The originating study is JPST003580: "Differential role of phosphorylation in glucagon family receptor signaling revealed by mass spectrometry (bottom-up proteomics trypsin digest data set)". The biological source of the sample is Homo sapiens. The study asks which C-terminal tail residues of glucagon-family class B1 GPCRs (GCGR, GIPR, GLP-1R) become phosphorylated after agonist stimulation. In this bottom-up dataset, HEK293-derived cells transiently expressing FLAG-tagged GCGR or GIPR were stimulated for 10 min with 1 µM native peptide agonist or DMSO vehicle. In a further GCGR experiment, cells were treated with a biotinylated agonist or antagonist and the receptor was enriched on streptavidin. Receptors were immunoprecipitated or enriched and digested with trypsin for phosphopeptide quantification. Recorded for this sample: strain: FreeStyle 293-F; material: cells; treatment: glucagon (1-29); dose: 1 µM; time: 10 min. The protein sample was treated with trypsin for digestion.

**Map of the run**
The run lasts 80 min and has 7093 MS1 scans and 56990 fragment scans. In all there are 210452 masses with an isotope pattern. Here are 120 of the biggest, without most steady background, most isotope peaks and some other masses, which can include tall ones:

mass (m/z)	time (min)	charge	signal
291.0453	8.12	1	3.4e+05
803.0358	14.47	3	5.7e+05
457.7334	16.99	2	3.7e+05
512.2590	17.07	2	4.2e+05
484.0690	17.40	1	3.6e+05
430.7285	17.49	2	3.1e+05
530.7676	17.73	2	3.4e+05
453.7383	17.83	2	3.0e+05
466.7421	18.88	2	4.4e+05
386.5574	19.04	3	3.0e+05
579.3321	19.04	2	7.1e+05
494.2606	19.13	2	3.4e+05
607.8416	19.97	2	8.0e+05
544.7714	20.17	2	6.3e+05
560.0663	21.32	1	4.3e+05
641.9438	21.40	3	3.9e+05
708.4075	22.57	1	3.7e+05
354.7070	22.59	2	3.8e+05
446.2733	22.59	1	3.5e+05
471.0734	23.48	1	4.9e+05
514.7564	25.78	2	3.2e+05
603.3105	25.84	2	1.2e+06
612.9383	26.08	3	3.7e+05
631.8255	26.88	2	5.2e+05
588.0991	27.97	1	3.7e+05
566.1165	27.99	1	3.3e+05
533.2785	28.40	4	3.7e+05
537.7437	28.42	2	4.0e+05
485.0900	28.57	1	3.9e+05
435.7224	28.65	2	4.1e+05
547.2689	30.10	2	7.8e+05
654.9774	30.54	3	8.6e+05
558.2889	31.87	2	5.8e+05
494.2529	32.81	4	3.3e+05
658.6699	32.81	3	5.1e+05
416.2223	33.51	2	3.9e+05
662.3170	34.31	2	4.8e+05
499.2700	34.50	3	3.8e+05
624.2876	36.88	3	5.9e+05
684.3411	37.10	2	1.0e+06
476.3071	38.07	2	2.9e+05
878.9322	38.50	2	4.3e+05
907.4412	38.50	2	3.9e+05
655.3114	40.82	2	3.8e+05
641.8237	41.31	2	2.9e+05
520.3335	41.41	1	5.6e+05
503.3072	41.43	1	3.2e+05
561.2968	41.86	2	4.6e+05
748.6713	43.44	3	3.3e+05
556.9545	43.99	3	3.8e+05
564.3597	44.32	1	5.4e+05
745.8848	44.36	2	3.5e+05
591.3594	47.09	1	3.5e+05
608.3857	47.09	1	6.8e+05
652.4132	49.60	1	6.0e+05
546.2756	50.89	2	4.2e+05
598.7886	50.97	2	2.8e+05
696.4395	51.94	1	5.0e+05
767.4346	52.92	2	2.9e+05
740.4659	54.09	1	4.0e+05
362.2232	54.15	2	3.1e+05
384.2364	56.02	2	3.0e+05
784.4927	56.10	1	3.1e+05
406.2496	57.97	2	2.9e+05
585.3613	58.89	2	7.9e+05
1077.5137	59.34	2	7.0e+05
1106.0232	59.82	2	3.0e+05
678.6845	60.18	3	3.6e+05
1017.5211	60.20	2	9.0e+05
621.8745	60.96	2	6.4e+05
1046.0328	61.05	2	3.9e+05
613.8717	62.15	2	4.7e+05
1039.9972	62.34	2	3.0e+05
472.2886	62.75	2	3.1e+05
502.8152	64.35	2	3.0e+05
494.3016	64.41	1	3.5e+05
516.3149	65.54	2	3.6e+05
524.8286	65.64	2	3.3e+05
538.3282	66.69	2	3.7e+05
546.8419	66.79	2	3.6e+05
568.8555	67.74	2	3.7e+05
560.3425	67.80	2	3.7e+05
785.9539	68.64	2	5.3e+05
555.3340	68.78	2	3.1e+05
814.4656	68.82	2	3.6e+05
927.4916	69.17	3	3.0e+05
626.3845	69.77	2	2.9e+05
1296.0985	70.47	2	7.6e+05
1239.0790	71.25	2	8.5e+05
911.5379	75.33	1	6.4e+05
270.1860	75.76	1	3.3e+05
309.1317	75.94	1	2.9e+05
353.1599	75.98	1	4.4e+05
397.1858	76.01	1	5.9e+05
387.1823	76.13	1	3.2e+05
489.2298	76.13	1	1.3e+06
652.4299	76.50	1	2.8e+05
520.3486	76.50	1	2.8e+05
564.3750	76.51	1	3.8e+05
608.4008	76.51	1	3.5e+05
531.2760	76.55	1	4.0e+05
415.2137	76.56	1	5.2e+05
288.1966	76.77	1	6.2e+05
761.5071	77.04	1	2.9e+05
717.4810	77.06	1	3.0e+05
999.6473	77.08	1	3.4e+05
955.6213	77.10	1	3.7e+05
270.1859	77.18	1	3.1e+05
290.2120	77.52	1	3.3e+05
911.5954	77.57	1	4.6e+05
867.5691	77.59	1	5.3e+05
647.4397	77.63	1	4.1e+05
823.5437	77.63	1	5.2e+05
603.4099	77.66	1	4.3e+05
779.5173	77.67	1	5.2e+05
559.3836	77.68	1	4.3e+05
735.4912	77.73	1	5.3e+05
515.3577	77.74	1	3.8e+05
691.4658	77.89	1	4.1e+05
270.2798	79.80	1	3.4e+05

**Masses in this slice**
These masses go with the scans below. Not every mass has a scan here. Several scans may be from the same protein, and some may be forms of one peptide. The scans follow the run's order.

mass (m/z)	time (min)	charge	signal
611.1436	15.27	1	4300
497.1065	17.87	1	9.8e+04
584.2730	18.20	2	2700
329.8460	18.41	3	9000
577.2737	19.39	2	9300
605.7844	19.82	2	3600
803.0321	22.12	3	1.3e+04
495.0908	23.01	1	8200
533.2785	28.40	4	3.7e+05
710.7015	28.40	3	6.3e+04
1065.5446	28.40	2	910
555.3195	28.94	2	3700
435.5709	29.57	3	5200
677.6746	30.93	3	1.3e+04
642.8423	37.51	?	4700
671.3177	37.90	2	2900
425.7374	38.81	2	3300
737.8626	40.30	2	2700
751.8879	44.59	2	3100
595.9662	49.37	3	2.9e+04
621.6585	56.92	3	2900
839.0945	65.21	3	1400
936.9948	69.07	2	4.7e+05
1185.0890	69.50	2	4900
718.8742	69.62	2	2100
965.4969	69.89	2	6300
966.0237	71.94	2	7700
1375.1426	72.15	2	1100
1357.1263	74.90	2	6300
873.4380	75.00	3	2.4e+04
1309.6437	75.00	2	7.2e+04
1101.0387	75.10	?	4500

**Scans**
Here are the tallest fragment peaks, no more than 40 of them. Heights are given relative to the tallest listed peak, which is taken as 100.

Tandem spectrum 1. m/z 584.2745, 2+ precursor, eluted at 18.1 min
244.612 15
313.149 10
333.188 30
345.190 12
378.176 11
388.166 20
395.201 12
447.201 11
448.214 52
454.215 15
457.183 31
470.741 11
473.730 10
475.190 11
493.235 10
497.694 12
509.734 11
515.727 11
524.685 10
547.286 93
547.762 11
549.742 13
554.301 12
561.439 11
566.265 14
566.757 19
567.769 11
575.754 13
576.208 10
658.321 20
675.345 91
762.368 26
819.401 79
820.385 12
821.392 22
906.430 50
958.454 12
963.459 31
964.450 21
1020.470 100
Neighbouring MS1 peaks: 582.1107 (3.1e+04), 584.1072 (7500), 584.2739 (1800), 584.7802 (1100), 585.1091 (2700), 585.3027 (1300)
Ion assignments: 333.188 y3, 448.214 y4, 547.286 y5, 675.345 y6, 762.368 y7, 819.401 y8, 906.430 y9, 963.459 y10, 1020.470 y11, 658.321 y6-NH3, 388.166 b5-H2O, 475.190 b6-H2O, 575.754 precursor-NH3 2+
Top hit: FGGSGSQVDSAR (confidence 0.99)
From: 26S proteasome non-ATPase regulatory subunit 2 (PSMD2, Q13200)

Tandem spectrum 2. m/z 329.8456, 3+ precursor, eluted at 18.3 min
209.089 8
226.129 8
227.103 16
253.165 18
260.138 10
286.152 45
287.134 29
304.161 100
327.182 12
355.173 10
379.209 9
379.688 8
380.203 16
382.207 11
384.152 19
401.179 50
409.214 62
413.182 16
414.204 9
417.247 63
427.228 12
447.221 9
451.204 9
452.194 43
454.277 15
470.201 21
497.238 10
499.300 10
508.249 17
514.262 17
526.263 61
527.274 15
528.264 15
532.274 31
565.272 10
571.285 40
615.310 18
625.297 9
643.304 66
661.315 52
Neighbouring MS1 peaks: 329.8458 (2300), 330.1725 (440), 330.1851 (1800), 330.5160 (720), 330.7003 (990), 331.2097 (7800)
Ion assignments: 304.161 y2, 417.247 y3, 532.274 y4, 661.315 y5, 409.214 y6 2+, 571.285 b4, 286.152 y2-H2O, 287.134 y2-NH3, 514.262 y4-H2O, 643.304 y5-H2O, 401.179 int(RED)
Top hit: (cam)-LREDLER (confidence 0.90)
From: Small ribosomal subunit protein uS13 (RPS18, P62269) (or a close relative)

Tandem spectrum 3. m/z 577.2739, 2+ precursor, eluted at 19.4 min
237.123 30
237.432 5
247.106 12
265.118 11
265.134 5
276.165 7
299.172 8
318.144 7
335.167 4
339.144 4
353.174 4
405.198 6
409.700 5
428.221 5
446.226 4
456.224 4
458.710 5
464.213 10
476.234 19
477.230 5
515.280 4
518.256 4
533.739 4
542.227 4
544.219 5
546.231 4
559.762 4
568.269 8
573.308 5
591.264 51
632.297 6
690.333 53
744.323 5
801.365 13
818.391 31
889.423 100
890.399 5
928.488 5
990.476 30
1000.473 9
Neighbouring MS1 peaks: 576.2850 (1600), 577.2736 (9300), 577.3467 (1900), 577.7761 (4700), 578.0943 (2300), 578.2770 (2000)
Ion assignments: 405.198 y3, 476.234 y4, 591.264 y5, 690.333 y6, 818.391 y7, 409.700 y7 2+, 889.423 y8, 990.476 y9, 265.118 b2, 464.213 b4, 801.365 y7-NH3, 247.106 b2-H2O, 318.144 b3-H2O, 237.123 a2, 568.269 precursor-H2O 2+, 299.172 int(AQV)
Top hit: YTAQVDAEEK (confidence 0.99)
From: ATP synthase peripheral stalk subunit d, mitochondrial (ATP5PD, O75947)

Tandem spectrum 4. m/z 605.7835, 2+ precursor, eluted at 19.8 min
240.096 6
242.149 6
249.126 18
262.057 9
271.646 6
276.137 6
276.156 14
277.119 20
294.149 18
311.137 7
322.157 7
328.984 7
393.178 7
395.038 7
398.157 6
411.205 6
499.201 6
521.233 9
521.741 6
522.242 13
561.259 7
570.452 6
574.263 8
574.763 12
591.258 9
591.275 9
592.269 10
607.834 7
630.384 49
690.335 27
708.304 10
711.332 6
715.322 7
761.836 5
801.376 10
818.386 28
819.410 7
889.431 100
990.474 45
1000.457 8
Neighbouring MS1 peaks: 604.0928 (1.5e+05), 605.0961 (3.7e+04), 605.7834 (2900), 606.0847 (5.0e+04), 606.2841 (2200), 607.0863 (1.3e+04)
Against scan 3, this peptide measures about 57.02 Da heavier. Recurring here: that scan's y5, y6, y7, y8 and y9. Moved by the same mass: that scan's b4 to 521.233.
Ion assignments: 276.156 y2, 591.258 y5, 690.335 y6, 818.386 y7, 889.431 y8, 990.474 y9, 393.178 b3, 521.233 b4, 801.376 y7-NH3, 294.149 a2
Top hit: (cam)-YTAQVDAEEK (confidence 0.85); alternatively something unlisted (confidence 0.15)
From: ATP synthase peripheral stalk subunit d, mitochondrial (ATP5PD, O75947)

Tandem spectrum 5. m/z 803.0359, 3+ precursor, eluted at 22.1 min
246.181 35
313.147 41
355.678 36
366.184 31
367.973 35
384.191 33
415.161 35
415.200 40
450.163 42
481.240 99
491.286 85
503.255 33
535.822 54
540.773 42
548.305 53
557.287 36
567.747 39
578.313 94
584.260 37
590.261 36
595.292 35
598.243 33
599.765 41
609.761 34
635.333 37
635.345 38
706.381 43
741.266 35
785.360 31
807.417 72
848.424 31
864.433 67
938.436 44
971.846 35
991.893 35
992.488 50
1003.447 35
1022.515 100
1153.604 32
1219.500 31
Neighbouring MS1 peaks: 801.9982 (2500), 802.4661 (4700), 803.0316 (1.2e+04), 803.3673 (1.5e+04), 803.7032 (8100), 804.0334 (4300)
Ion assignments: 246.181 y2, 491.286 y5, 578.313 y6, 706.381 y7, 807.417 y8, 1022.515 y10, 384.191 b4, 481.240 b5, 938.436 b11, 503.255 y10-NH3 2+, 1003.447 y21-H2O 2+, 366.184 b4-H2O, 415.161 int(ANGD(cam))
Top hit: APNTPASGANGD(cam)GSMSQTQSGSTVK (confidence 0.20); alternatively APNTPASGANGDGSM(cam)SQTQSGSTVK (confidence 0.10); alternatively something unlisted (confidence 0.70)
The site of the modification is ambiguous.
From: Protease 1 (P15636, Achromobacter lyticus), a common contaminant, if the peptide is right

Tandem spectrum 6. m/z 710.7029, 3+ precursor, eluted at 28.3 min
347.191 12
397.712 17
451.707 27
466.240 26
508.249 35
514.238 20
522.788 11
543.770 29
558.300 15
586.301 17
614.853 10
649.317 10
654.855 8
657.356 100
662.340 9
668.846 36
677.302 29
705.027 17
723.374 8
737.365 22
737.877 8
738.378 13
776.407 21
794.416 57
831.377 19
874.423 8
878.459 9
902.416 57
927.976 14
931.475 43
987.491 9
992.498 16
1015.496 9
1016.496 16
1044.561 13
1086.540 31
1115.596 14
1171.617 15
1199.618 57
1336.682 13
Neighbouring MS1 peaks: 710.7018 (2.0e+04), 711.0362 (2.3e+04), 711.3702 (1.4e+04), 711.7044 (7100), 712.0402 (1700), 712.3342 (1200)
Ion assignments: 347.191 y3, 657.356 y6, 794.416 y7, 397.712 y7 2+, 931.475 y8, 466.240 y8 2+, 1044.561 y9, 522.788 y9 2+, 1115.596 y10, 558.300 y10 2+, 614.853 y11 2+, 987.491 y18 2+, 514.238 b4, 677.302 b5, 831.377 b7, 902.416 b8, 451.707 b8 2+, 1015.496 b9, 508.249 b9 2+, 1086.540 b10, 543.770 b10 2+, 1199.618 b11, 1336.682 b12, 668.846 b12 2+, 737.365 b13 2+, 927.976 b17 2+, 992.498 b18 2+, 776.407 y7-H2O, 874.423 a8, 1171.617 a11, 705.027 precursor-NH3 3+
Top hit: RDQNYPGAIAIHHPNVAEK (confidence 0.99)
From: Protease 1 (P15636, Achromobacter lyticus), a common contaminant

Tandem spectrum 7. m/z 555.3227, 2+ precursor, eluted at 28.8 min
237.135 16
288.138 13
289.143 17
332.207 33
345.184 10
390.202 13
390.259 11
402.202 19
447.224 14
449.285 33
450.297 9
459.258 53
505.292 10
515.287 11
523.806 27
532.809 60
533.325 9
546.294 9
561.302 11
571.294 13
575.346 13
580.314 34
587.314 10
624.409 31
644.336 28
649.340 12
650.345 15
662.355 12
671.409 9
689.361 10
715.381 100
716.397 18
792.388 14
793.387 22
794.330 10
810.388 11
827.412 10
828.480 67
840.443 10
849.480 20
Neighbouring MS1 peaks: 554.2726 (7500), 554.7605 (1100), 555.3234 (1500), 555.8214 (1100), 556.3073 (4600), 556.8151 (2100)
Ion assignments: 332.207 y6 2+, 447.224 b3
Top hit: (cam)-IFEPPPPKK (confidence 0.15); alternatively IFE(cam)PPPPKK (confidence 0.10); alternatively something unlisted (confidence 0.75)
The site of the modification is ambiguous.
From: ATP-dependent RNA helicase DHX15 (DHX15, O43143), if the peptide is right

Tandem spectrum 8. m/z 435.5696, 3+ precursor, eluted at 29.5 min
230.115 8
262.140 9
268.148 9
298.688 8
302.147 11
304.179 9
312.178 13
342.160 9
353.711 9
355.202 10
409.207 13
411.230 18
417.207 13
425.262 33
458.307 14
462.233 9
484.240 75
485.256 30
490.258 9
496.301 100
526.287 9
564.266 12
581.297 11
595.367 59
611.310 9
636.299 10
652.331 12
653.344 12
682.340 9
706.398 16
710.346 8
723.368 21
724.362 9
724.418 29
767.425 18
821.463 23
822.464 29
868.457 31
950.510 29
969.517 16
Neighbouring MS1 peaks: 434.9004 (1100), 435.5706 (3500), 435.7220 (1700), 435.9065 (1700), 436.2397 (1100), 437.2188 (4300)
Ion assignments: 312.178 y2, 425.262 y3, 496.301 y4, 595.367 y5, 724.418 y6, 821.463 y7, 411.230 y7 2+, 950.510 y8, 355.202 b3, 484.240 b4, 581.297 b5, 710.346 b6, 706.398 y6-H2O, 682.340 a6
Top hit: (cam)-TPVEPEVAIHR (confidence 0.75); alternatively something unlisted (confidence 0.25)
From: Small ribosomal subunit protein uS10 (RPS20, P60866), if the peptide is right

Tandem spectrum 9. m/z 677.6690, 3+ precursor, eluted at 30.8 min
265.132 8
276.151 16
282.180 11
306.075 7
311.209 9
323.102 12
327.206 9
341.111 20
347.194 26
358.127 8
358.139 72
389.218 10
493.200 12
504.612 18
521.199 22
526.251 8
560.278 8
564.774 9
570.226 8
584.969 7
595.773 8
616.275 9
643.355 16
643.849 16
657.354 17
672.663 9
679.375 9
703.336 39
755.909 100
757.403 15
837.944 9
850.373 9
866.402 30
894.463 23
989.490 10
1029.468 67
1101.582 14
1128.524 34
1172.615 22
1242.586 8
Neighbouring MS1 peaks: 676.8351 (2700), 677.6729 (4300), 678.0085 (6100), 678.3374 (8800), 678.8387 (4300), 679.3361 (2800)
Ion assignments: 276.151 y2, 347.194 y3, 657.354 y6, 1101.582 y9, 1172.615 y10, 643.355 y11 2+, 755.909 y14 2+, 894.463 y16 2+, 358.139 b3, 521.199 b4, 341.111 b3-NH3
Top hit: DQNYPGAIAIH(cam)HPNVAEK (confidence 0.35); alternatively DQNYPGAIAIHH(cam)PNVAEK (confidence 0.35); alternatively something unlisted (confidence 0.30)
The site of the modification is ambiguous.
From: Protease 1 (P15636, Achromobacter lyticus), a common contaminant, if the peptide is right

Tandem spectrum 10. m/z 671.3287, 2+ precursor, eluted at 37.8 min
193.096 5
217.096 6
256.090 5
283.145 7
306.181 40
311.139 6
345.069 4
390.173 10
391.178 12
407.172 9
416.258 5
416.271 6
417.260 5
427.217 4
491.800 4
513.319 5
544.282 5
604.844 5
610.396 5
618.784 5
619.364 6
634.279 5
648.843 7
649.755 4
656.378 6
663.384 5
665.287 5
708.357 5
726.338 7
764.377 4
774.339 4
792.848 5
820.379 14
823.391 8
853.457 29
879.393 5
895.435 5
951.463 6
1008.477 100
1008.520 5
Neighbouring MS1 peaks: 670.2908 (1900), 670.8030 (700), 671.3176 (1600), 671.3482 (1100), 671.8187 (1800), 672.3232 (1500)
Ion assignments: 416.258 y3, 708.357 y5, 823.391 y6, 951.463 y7, 1008.477 y8, 634.279 b5, 193.096 a1, 306.181 a2
Top hit: (cam)-YLGQDYEQLR (confidence 0.70); alternatively something unlisted (confidence 0.30)
From: Calpain-1 catalytic subunit (CAPN1, P07384), if the peptide is right

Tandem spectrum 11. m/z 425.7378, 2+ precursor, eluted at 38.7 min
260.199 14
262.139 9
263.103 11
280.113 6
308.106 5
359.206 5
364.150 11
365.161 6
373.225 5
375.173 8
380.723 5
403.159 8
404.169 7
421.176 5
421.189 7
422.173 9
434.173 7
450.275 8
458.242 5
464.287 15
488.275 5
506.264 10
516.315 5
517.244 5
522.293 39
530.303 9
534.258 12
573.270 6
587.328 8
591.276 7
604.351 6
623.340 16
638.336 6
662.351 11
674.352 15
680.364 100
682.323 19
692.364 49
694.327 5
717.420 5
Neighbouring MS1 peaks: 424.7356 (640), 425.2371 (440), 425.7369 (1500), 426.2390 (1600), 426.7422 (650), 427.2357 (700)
Ion assignments: 260.199 y2, 522.293 y4, 623.340 y5, 680.364 y6, 591.276 b5, 662.351 y6-H2O, 458.242 b4-H2O, 573.270 b5-H2O, 364.150 int(TFD), 421.176 int(GTFD)
Top hit: (cam)-IGTFDLK (confidence 0.85); alternatively something unlisted (confidence 0.15)
From: Delta(14)-sterol reductase LBR (LBR, Q14739)

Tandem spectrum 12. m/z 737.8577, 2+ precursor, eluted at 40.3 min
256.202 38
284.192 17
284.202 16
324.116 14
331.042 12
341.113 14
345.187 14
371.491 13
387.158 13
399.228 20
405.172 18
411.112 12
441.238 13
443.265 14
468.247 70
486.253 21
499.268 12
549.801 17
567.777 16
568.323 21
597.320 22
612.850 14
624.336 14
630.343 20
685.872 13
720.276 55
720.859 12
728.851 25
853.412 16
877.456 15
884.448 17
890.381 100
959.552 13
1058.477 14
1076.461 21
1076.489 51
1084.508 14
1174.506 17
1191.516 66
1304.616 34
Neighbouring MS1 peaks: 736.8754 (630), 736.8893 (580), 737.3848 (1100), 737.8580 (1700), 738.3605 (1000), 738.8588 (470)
Ion assignments: 405.172 y3, 720.276 y6, 890.381 y8, 1076.489 y10, 1191.516 y11, 1304.616 y12, 284.192 b2, 399.228 b3, 486.253 b4, 387.158 y3-H2O, 1058.477 y10-H2O, 1174.506 y11-NH3, 468.247 b4-H2O, 624.336 b6-H2O, 256.202 a2, 728.851 precursor-H2O 2+
Top hit: (cam)-ILDSVGIEADDDR (confidence 0.85); alternatively something unlisted (confidence 0.15)
From: Large ribosomal subunit protein P2 (RPLP2, P05387)

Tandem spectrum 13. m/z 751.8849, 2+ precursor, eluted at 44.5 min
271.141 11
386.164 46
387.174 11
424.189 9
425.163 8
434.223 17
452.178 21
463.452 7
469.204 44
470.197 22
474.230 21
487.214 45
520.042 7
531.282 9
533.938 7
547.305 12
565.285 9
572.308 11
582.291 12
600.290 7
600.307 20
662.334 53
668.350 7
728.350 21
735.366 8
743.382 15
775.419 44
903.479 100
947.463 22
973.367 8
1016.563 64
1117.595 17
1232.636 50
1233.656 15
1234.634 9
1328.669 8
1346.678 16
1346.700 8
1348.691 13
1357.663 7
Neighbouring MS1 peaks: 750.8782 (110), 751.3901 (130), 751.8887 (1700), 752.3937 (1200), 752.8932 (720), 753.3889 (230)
Ion assignments: 434.223 y4, 547.305 y5, 662.334 y6, 775.419 y7, 903.479 y8, 1016.563 y9, 1117.595 y10, 1232.636 y11, 1346.678 y12, 271.141 b2, 386.164 b3, 487.214 b4, 600.307 b5, 728.350 b6, 1328.669 y12-H2O, 469.204 b4-H2O, 582.291 b5-H2O, 743.382 precursor-NH3 2+
Top hit: (cam)-VNDTIQIDLETGK (confidence 0.90)
From: Small ribosomal subunit protein eS4, X isoform (RPS4X, P62701)

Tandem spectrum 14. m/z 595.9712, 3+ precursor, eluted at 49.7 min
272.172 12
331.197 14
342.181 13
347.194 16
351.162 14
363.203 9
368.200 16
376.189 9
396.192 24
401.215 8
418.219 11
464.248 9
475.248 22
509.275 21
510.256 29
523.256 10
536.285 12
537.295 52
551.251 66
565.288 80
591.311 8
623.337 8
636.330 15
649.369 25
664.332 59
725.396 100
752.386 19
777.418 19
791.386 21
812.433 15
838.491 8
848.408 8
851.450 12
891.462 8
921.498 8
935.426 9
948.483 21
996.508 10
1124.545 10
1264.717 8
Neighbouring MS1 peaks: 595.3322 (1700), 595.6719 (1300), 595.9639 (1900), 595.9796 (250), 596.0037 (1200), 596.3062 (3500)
Ion assignments: 347.194 y3, 510.256 y4, 623.337 y5, 752.386 y6, 851.450 y7, 1124.545 y10, 418.219 b3, 565.288 b4, 791.386 b6, 396.192 b6 2+, 848.408 b7, 935.426 b8, 537.295 a4
Top hit: (cam)-RFGFPEGSVELYAEK (confidence 0.35); alternatively something unlisted (confidence 0.65)
From: Small ribosomal subunit protein uS3 (RPS3, P23396), if the peptide is right

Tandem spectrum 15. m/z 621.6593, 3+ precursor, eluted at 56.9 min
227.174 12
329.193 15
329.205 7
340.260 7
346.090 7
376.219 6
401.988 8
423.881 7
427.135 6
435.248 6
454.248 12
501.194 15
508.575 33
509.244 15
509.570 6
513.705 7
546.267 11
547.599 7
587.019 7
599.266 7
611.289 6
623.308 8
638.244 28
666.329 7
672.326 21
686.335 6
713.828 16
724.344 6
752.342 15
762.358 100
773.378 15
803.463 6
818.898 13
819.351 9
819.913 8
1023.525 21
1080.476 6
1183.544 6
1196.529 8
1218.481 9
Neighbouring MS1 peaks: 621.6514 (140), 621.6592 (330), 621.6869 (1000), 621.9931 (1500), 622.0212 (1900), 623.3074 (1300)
Ion assignments: 329.193 y3, 672.326 y6, 773.378 y7, 1023.525 y9, 1183.544 y10, 713.828 y12 2+, 762.358 y13 2+, 508.575 y13 3+, 818.898 y14 2+, 546.267 y14 3+, 227.174 b2, 340.260 b3, 501.194 int(PGWC(cam))
Top hit: LLLPGWC(cam)HLTVEDGPR (confidence 0.99)
From: Neurochondrin (NCDN, Q9UBB6)

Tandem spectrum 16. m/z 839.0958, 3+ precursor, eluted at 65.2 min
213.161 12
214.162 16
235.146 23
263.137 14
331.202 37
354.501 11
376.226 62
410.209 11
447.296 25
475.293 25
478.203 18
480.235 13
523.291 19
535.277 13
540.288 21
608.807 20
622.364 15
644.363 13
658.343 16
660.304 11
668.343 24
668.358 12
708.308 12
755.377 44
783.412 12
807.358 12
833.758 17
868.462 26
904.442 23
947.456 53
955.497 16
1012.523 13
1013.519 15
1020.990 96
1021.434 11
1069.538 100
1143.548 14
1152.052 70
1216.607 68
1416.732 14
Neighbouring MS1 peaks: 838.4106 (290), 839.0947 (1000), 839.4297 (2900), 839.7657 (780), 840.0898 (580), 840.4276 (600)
Ion assignments: 540.288 y4, 668.343 y6, 755.377 y7, 868.462 y8, 955.497 y9, 1012.523 y10, 1069.538 y11, 535.277 y11 2+, 1216.607 y12, 608.807 y12 2+, 658.343 y13 2+, 1416.732 y14, 947.456 y18 2+, 1020.990 y19 2+, 1152.052 y21 2+, 213.161 b2, 376.226 b3, 475.293 b4, 622.364 b5, 1143.548 y21-NH3 2+, 447.296 a4, 235.146 int(VY-CO), 263.137 int(VY), 410.209 int(YVF), 1013.519 y10 M+1
Top hit: LVYVFSQDFTVFGGSLSGAH(cam)AQK (confidence 0.70); alternatively something unlisted (confidence 0.30)
From: Propionyl-CoA carboxylase beta chain, mitochondrial (PCCB, P05166), if the peptide is right

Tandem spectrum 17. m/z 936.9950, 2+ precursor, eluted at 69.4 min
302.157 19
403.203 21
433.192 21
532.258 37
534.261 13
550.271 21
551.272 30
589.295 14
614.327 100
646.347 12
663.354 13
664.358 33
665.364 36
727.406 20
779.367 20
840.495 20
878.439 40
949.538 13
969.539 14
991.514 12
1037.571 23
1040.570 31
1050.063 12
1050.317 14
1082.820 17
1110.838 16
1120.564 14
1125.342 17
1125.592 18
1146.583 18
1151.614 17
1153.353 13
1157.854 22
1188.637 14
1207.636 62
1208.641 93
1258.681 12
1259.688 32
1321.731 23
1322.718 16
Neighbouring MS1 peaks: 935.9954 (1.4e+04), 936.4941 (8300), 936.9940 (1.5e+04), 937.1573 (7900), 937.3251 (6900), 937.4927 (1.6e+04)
Ion assignments: 614.327 y5, 727.406 y6, 840.495 y7, 969.539 y8, 1040.570 y9, 1258.681 y11, 1146.583 b10
Top hit: TIDWVAFAEIIPQNQK (confidence 0.90)
From: ATP synthase peripheral stalk subunit d, mitochondrial (ATP5PD, O75947)

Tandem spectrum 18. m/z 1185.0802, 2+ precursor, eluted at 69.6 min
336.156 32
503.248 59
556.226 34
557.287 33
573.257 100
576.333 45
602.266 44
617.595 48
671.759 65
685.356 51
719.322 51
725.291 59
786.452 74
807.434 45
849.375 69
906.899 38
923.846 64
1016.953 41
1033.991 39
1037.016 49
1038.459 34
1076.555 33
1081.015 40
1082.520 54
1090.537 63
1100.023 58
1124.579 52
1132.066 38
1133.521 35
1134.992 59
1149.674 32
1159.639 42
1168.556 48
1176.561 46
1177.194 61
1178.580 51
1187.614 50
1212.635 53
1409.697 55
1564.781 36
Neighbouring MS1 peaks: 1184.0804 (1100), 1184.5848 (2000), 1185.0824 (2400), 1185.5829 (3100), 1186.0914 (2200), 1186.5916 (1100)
Ion assignments: 1100.023 y18 2+, 719.322 b5, 557.287 y5-NH3, 573.257 b4-NH3, 1176.561 precursor-NH3 2+
Top hit: (cam)-LQQYEEIIQSTEEFENALK (confidence 0.35); alternatively something unlisted (confidence 0.65)
From: Centromere/kinetochore protein zw10 homolog (ZW10, O43264), if the peptide is right

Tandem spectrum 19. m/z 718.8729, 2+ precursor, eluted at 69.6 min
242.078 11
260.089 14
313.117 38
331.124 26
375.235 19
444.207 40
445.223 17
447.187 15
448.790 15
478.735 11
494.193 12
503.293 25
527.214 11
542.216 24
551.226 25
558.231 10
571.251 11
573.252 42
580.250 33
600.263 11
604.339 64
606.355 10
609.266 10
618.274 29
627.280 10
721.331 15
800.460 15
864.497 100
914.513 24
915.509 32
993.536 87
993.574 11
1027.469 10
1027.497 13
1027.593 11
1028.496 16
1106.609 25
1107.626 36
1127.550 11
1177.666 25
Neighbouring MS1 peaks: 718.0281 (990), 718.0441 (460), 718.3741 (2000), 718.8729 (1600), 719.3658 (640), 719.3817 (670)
Ion assignments: 864.497 y7, 993.536 y8, 1106.609 y9, 331.124 b3, 444.207 b4, 573.252 b5, 313.117 b3-H2O
Top hit: SDQLEMHHAKIK (confidence 0.90)
From: Coiled-coil domain-containing protein 186 (CCDC186, Q7Z3E2)

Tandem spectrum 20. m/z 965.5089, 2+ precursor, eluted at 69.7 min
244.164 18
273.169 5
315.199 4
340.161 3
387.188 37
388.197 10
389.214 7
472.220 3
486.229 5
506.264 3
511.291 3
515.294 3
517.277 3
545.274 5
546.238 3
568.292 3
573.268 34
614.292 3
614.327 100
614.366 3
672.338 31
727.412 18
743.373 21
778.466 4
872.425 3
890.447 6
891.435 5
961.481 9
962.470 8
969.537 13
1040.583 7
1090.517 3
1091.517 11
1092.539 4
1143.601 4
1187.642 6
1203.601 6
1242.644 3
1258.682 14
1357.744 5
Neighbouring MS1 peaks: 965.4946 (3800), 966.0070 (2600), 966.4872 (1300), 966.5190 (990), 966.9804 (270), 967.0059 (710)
Compared with scan 17, the neutral mass is about 57.03 Da heavier. Shared peaks include scan 17's y5, y6, y8, y9 and y11. Moved by the same mass: that scan's b10 to 1203.601.
Ion assignments: 389.214 y3, 517.277 y4, 614.327 y5, 727.412 y6, 969.537 y8, 1040.583 y9, 1187.642 y10, 1258.682 y11, 1357.744 y12, 387.188 b3, 573.268 b4, 672.338 b5, 743.373 b6, 890.447 b7, 961.481 b8, 1090.517 b9, 1203.601 b10, 872.425 b7-H2O, 244.164 a2, 545.274 a4, 340.161 int(PQN), 472.220 int(DWVA)
Top hit: (cam)-TIDWVAFAEIIPQNQK (confidence 0.75); alternatively something unlisted (confidence 0.25)
From: ATP synthase peripheral stalk subunit d, mitochondrial (ATP5PD, O75947), if the peptide is right

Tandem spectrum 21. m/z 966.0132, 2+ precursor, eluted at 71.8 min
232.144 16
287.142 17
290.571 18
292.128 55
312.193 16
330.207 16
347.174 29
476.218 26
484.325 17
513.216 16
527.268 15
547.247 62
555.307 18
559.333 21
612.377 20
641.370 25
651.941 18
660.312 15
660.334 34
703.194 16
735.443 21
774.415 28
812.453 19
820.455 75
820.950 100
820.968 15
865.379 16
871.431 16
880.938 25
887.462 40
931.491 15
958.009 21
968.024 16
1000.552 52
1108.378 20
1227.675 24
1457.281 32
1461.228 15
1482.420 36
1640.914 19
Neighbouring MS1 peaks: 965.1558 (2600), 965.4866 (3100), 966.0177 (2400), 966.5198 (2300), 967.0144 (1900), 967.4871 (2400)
Ion assignments: no ion series assigned
Top hit: no confident match

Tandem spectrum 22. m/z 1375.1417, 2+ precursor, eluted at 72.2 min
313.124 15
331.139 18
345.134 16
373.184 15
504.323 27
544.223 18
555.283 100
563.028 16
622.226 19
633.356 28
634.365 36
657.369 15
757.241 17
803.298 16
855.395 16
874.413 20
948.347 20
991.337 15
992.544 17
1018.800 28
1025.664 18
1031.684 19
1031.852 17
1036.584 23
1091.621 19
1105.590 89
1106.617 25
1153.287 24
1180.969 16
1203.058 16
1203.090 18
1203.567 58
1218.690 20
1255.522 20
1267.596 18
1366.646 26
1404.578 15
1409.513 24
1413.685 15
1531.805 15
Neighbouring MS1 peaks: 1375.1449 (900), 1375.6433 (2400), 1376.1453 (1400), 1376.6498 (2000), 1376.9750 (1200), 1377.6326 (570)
Ion assignments: 504.323 y4, 633.356 y5, 1105.590 y9, 1218.690 y10, 1203.090 y20 2+, 1267.596 y21 2+, 345.134 b3, 555.283 b5, 1366.646 precursor-NH3 2+
Top hit: SQEPLPDDDEEFELPEFVEPFLK (confidence 0.90)
From: Pre-mRNA-processing-splicing factor 8 (PRPF8, Q6P2Q9)

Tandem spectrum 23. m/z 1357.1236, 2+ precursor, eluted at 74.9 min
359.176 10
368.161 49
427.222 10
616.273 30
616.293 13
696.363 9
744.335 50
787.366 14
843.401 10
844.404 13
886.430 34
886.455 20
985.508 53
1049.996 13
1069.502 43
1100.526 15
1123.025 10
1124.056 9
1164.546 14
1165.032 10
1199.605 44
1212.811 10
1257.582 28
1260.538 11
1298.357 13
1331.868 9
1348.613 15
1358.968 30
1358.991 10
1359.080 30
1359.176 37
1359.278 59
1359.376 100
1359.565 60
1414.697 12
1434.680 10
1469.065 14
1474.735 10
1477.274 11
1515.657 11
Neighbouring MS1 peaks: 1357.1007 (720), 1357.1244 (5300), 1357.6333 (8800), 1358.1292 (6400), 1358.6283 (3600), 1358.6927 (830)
Ion assignments: 368.161 y2, 616.273 y4, 744.335 y5, 843.401 y6, 1069.502 y8, 427.222 b4, 787.366 b7, 886.430 b8, 985.508 b9, 1100.526 b10, 1199.605 b11, 1414.697 b13, 1348.613 precursor-NH3 2+, 359.176 int(C(cam)VV)
Top hit: TPEVTC(cam)VVVDVSQDDPEVQFTWY (confidence 0.99)

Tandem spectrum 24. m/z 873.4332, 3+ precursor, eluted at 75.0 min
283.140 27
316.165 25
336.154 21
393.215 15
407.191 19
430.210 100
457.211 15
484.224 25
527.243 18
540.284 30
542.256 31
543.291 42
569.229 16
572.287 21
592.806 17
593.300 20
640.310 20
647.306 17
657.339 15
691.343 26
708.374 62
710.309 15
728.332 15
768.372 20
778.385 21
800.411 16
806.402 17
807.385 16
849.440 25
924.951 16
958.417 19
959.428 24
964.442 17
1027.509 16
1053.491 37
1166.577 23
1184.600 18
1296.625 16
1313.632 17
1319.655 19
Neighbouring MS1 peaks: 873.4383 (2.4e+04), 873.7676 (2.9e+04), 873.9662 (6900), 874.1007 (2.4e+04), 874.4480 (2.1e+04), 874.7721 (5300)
Ion assignments: 393.215 y3, 540.284 y4, 708.374 y6, 336.154 b3, 407.191 b4, 710.309 b7, 958.417 b9, 1184.600 b11, 1313.632 b12, 691.343 y6-NH3, 1053.491 b10-H2O, 1166.577 b11-H2O, 283.140 int(ANP), 316.165 int(PAF), 430.210 int(NPAF), 543.291 int(PAFNL)
Top hit: ATYATSDFTLLELNNAANPAFNLF (confidence 0.90)
From: Protease 1 (P15636, Achromobacter lyticus), a common contaminant

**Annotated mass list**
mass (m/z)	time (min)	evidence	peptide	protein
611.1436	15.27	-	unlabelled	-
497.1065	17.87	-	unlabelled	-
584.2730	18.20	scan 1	FGGSGSQVDSAR	PSMD2
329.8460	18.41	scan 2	(cam)-LREDLER	RPS18 (or a close relative)
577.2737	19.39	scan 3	YTAQVDAEEK	ATP5PD
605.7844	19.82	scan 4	(cam)-YTAQVDAEEK	ATP5PD
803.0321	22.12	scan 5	APNTPASGANGD(cam)GSMSQTQSGSTVK (only a guess)	Protease 1 (P15636) of Achromobacter lyticus, a contaminant, if the peptide is right
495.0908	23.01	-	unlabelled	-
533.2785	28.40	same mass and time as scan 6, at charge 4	RDQNYPGAIAIHHPNVAEK	Protease 1 (P15636) of Achromobacter lyticus, a contaminant
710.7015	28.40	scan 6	RDQNYPGAIAIHHPNVAEK	Protease 1 (P15636) of Achromobacter lyticus, a contaminant
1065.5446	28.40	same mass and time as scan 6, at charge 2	RDQNYPGAIAIHHPNVAEK	Protease 1 (P15636) of Achromobacter lyticus, a contaminant
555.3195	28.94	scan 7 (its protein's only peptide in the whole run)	(cam)-IFEPPPPKK (only a guess)	DHX15, if the peptide is right (rests on one peptide)
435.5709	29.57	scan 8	(cam)-TPVEPEVAIHR (uncertain)	RPS20, if the peptide is right
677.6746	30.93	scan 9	DQNYPGAIAIH(cam)HPNVAEK (only a guess)	Protease 1 (P15636) of Achromobacter lyticus, a contaminant, if the peptide is right
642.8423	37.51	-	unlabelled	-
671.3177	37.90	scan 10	(cam)-YLGQDYEQLR (uncertain)	CAPN1, if the peptide is right
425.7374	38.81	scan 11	(cam)-IGTFDLK	LBR
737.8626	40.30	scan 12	(cam)-ILDSVGIEADDDR	RPLP2
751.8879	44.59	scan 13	(cam)-VNDTIQIDLETGK	RPS4X
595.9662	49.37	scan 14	(cam)-RFGFPEGSVELYAEK (only a guess)	RPS3, if the peptide is right
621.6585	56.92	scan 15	LLLPGWC(cam)HLTVEDGPR	NCDN
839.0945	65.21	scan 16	LVYVFSQDFTVFGGSLSGAH(cam)AQK (uncertain)	PCCB, if the peptide is right
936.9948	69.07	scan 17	TIDWVAFAEIIPQNQK	ATP5PD
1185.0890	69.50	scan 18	(cam)-LQQYEEIIQSTEEFENALK (only a guess)	ZW10, if the peptide is right
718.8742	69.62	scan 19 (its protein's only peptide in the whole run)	SDQLEMHHAKIK	CCDC186 (rests on one peptide)
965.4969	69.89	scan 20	(cam)-TIDWVAFAEIIPQNQK (uncertain)	ATP5PD, if the peptide is right
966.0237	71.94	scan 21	unlabelled	-
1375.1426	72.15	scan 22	SQEPLPDDDEEFELPEFVEPFLK	PRPF8
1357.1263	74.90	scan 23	TPEVTC(cam)VVVDVSQDDPEVQFTWY	-
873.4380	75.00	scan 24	ATYATSDFTLLELNNAANPAFNLF	Protease 1 (P15636) of Achromobacter lyticus, a contaminant
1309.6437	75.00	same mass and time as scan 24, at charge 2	ATYATSDFTLLELNNAANPAFNLF	Protease 1 (P15636) of Achromobacter lyticus, a contaminant
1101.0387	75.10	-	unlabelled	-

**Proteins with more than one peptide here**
- Scans 3, 4 and 17: 2 peptides of ATP synthase peripheral stalk subunit d, mitochondrial (ATP5PD, O75947). These scans cover residues 10-25 and 86-95 of its 161 residues. Scan 20 may belong here too.
- Scans 6 and 24: 2 peptides of Protease 1 (P15636, Achromobacter lyticus), a common contaminant. These scans cover residues 312-335 and 342-360 of its 653 residues. Scans 5 and 9 may belong here too.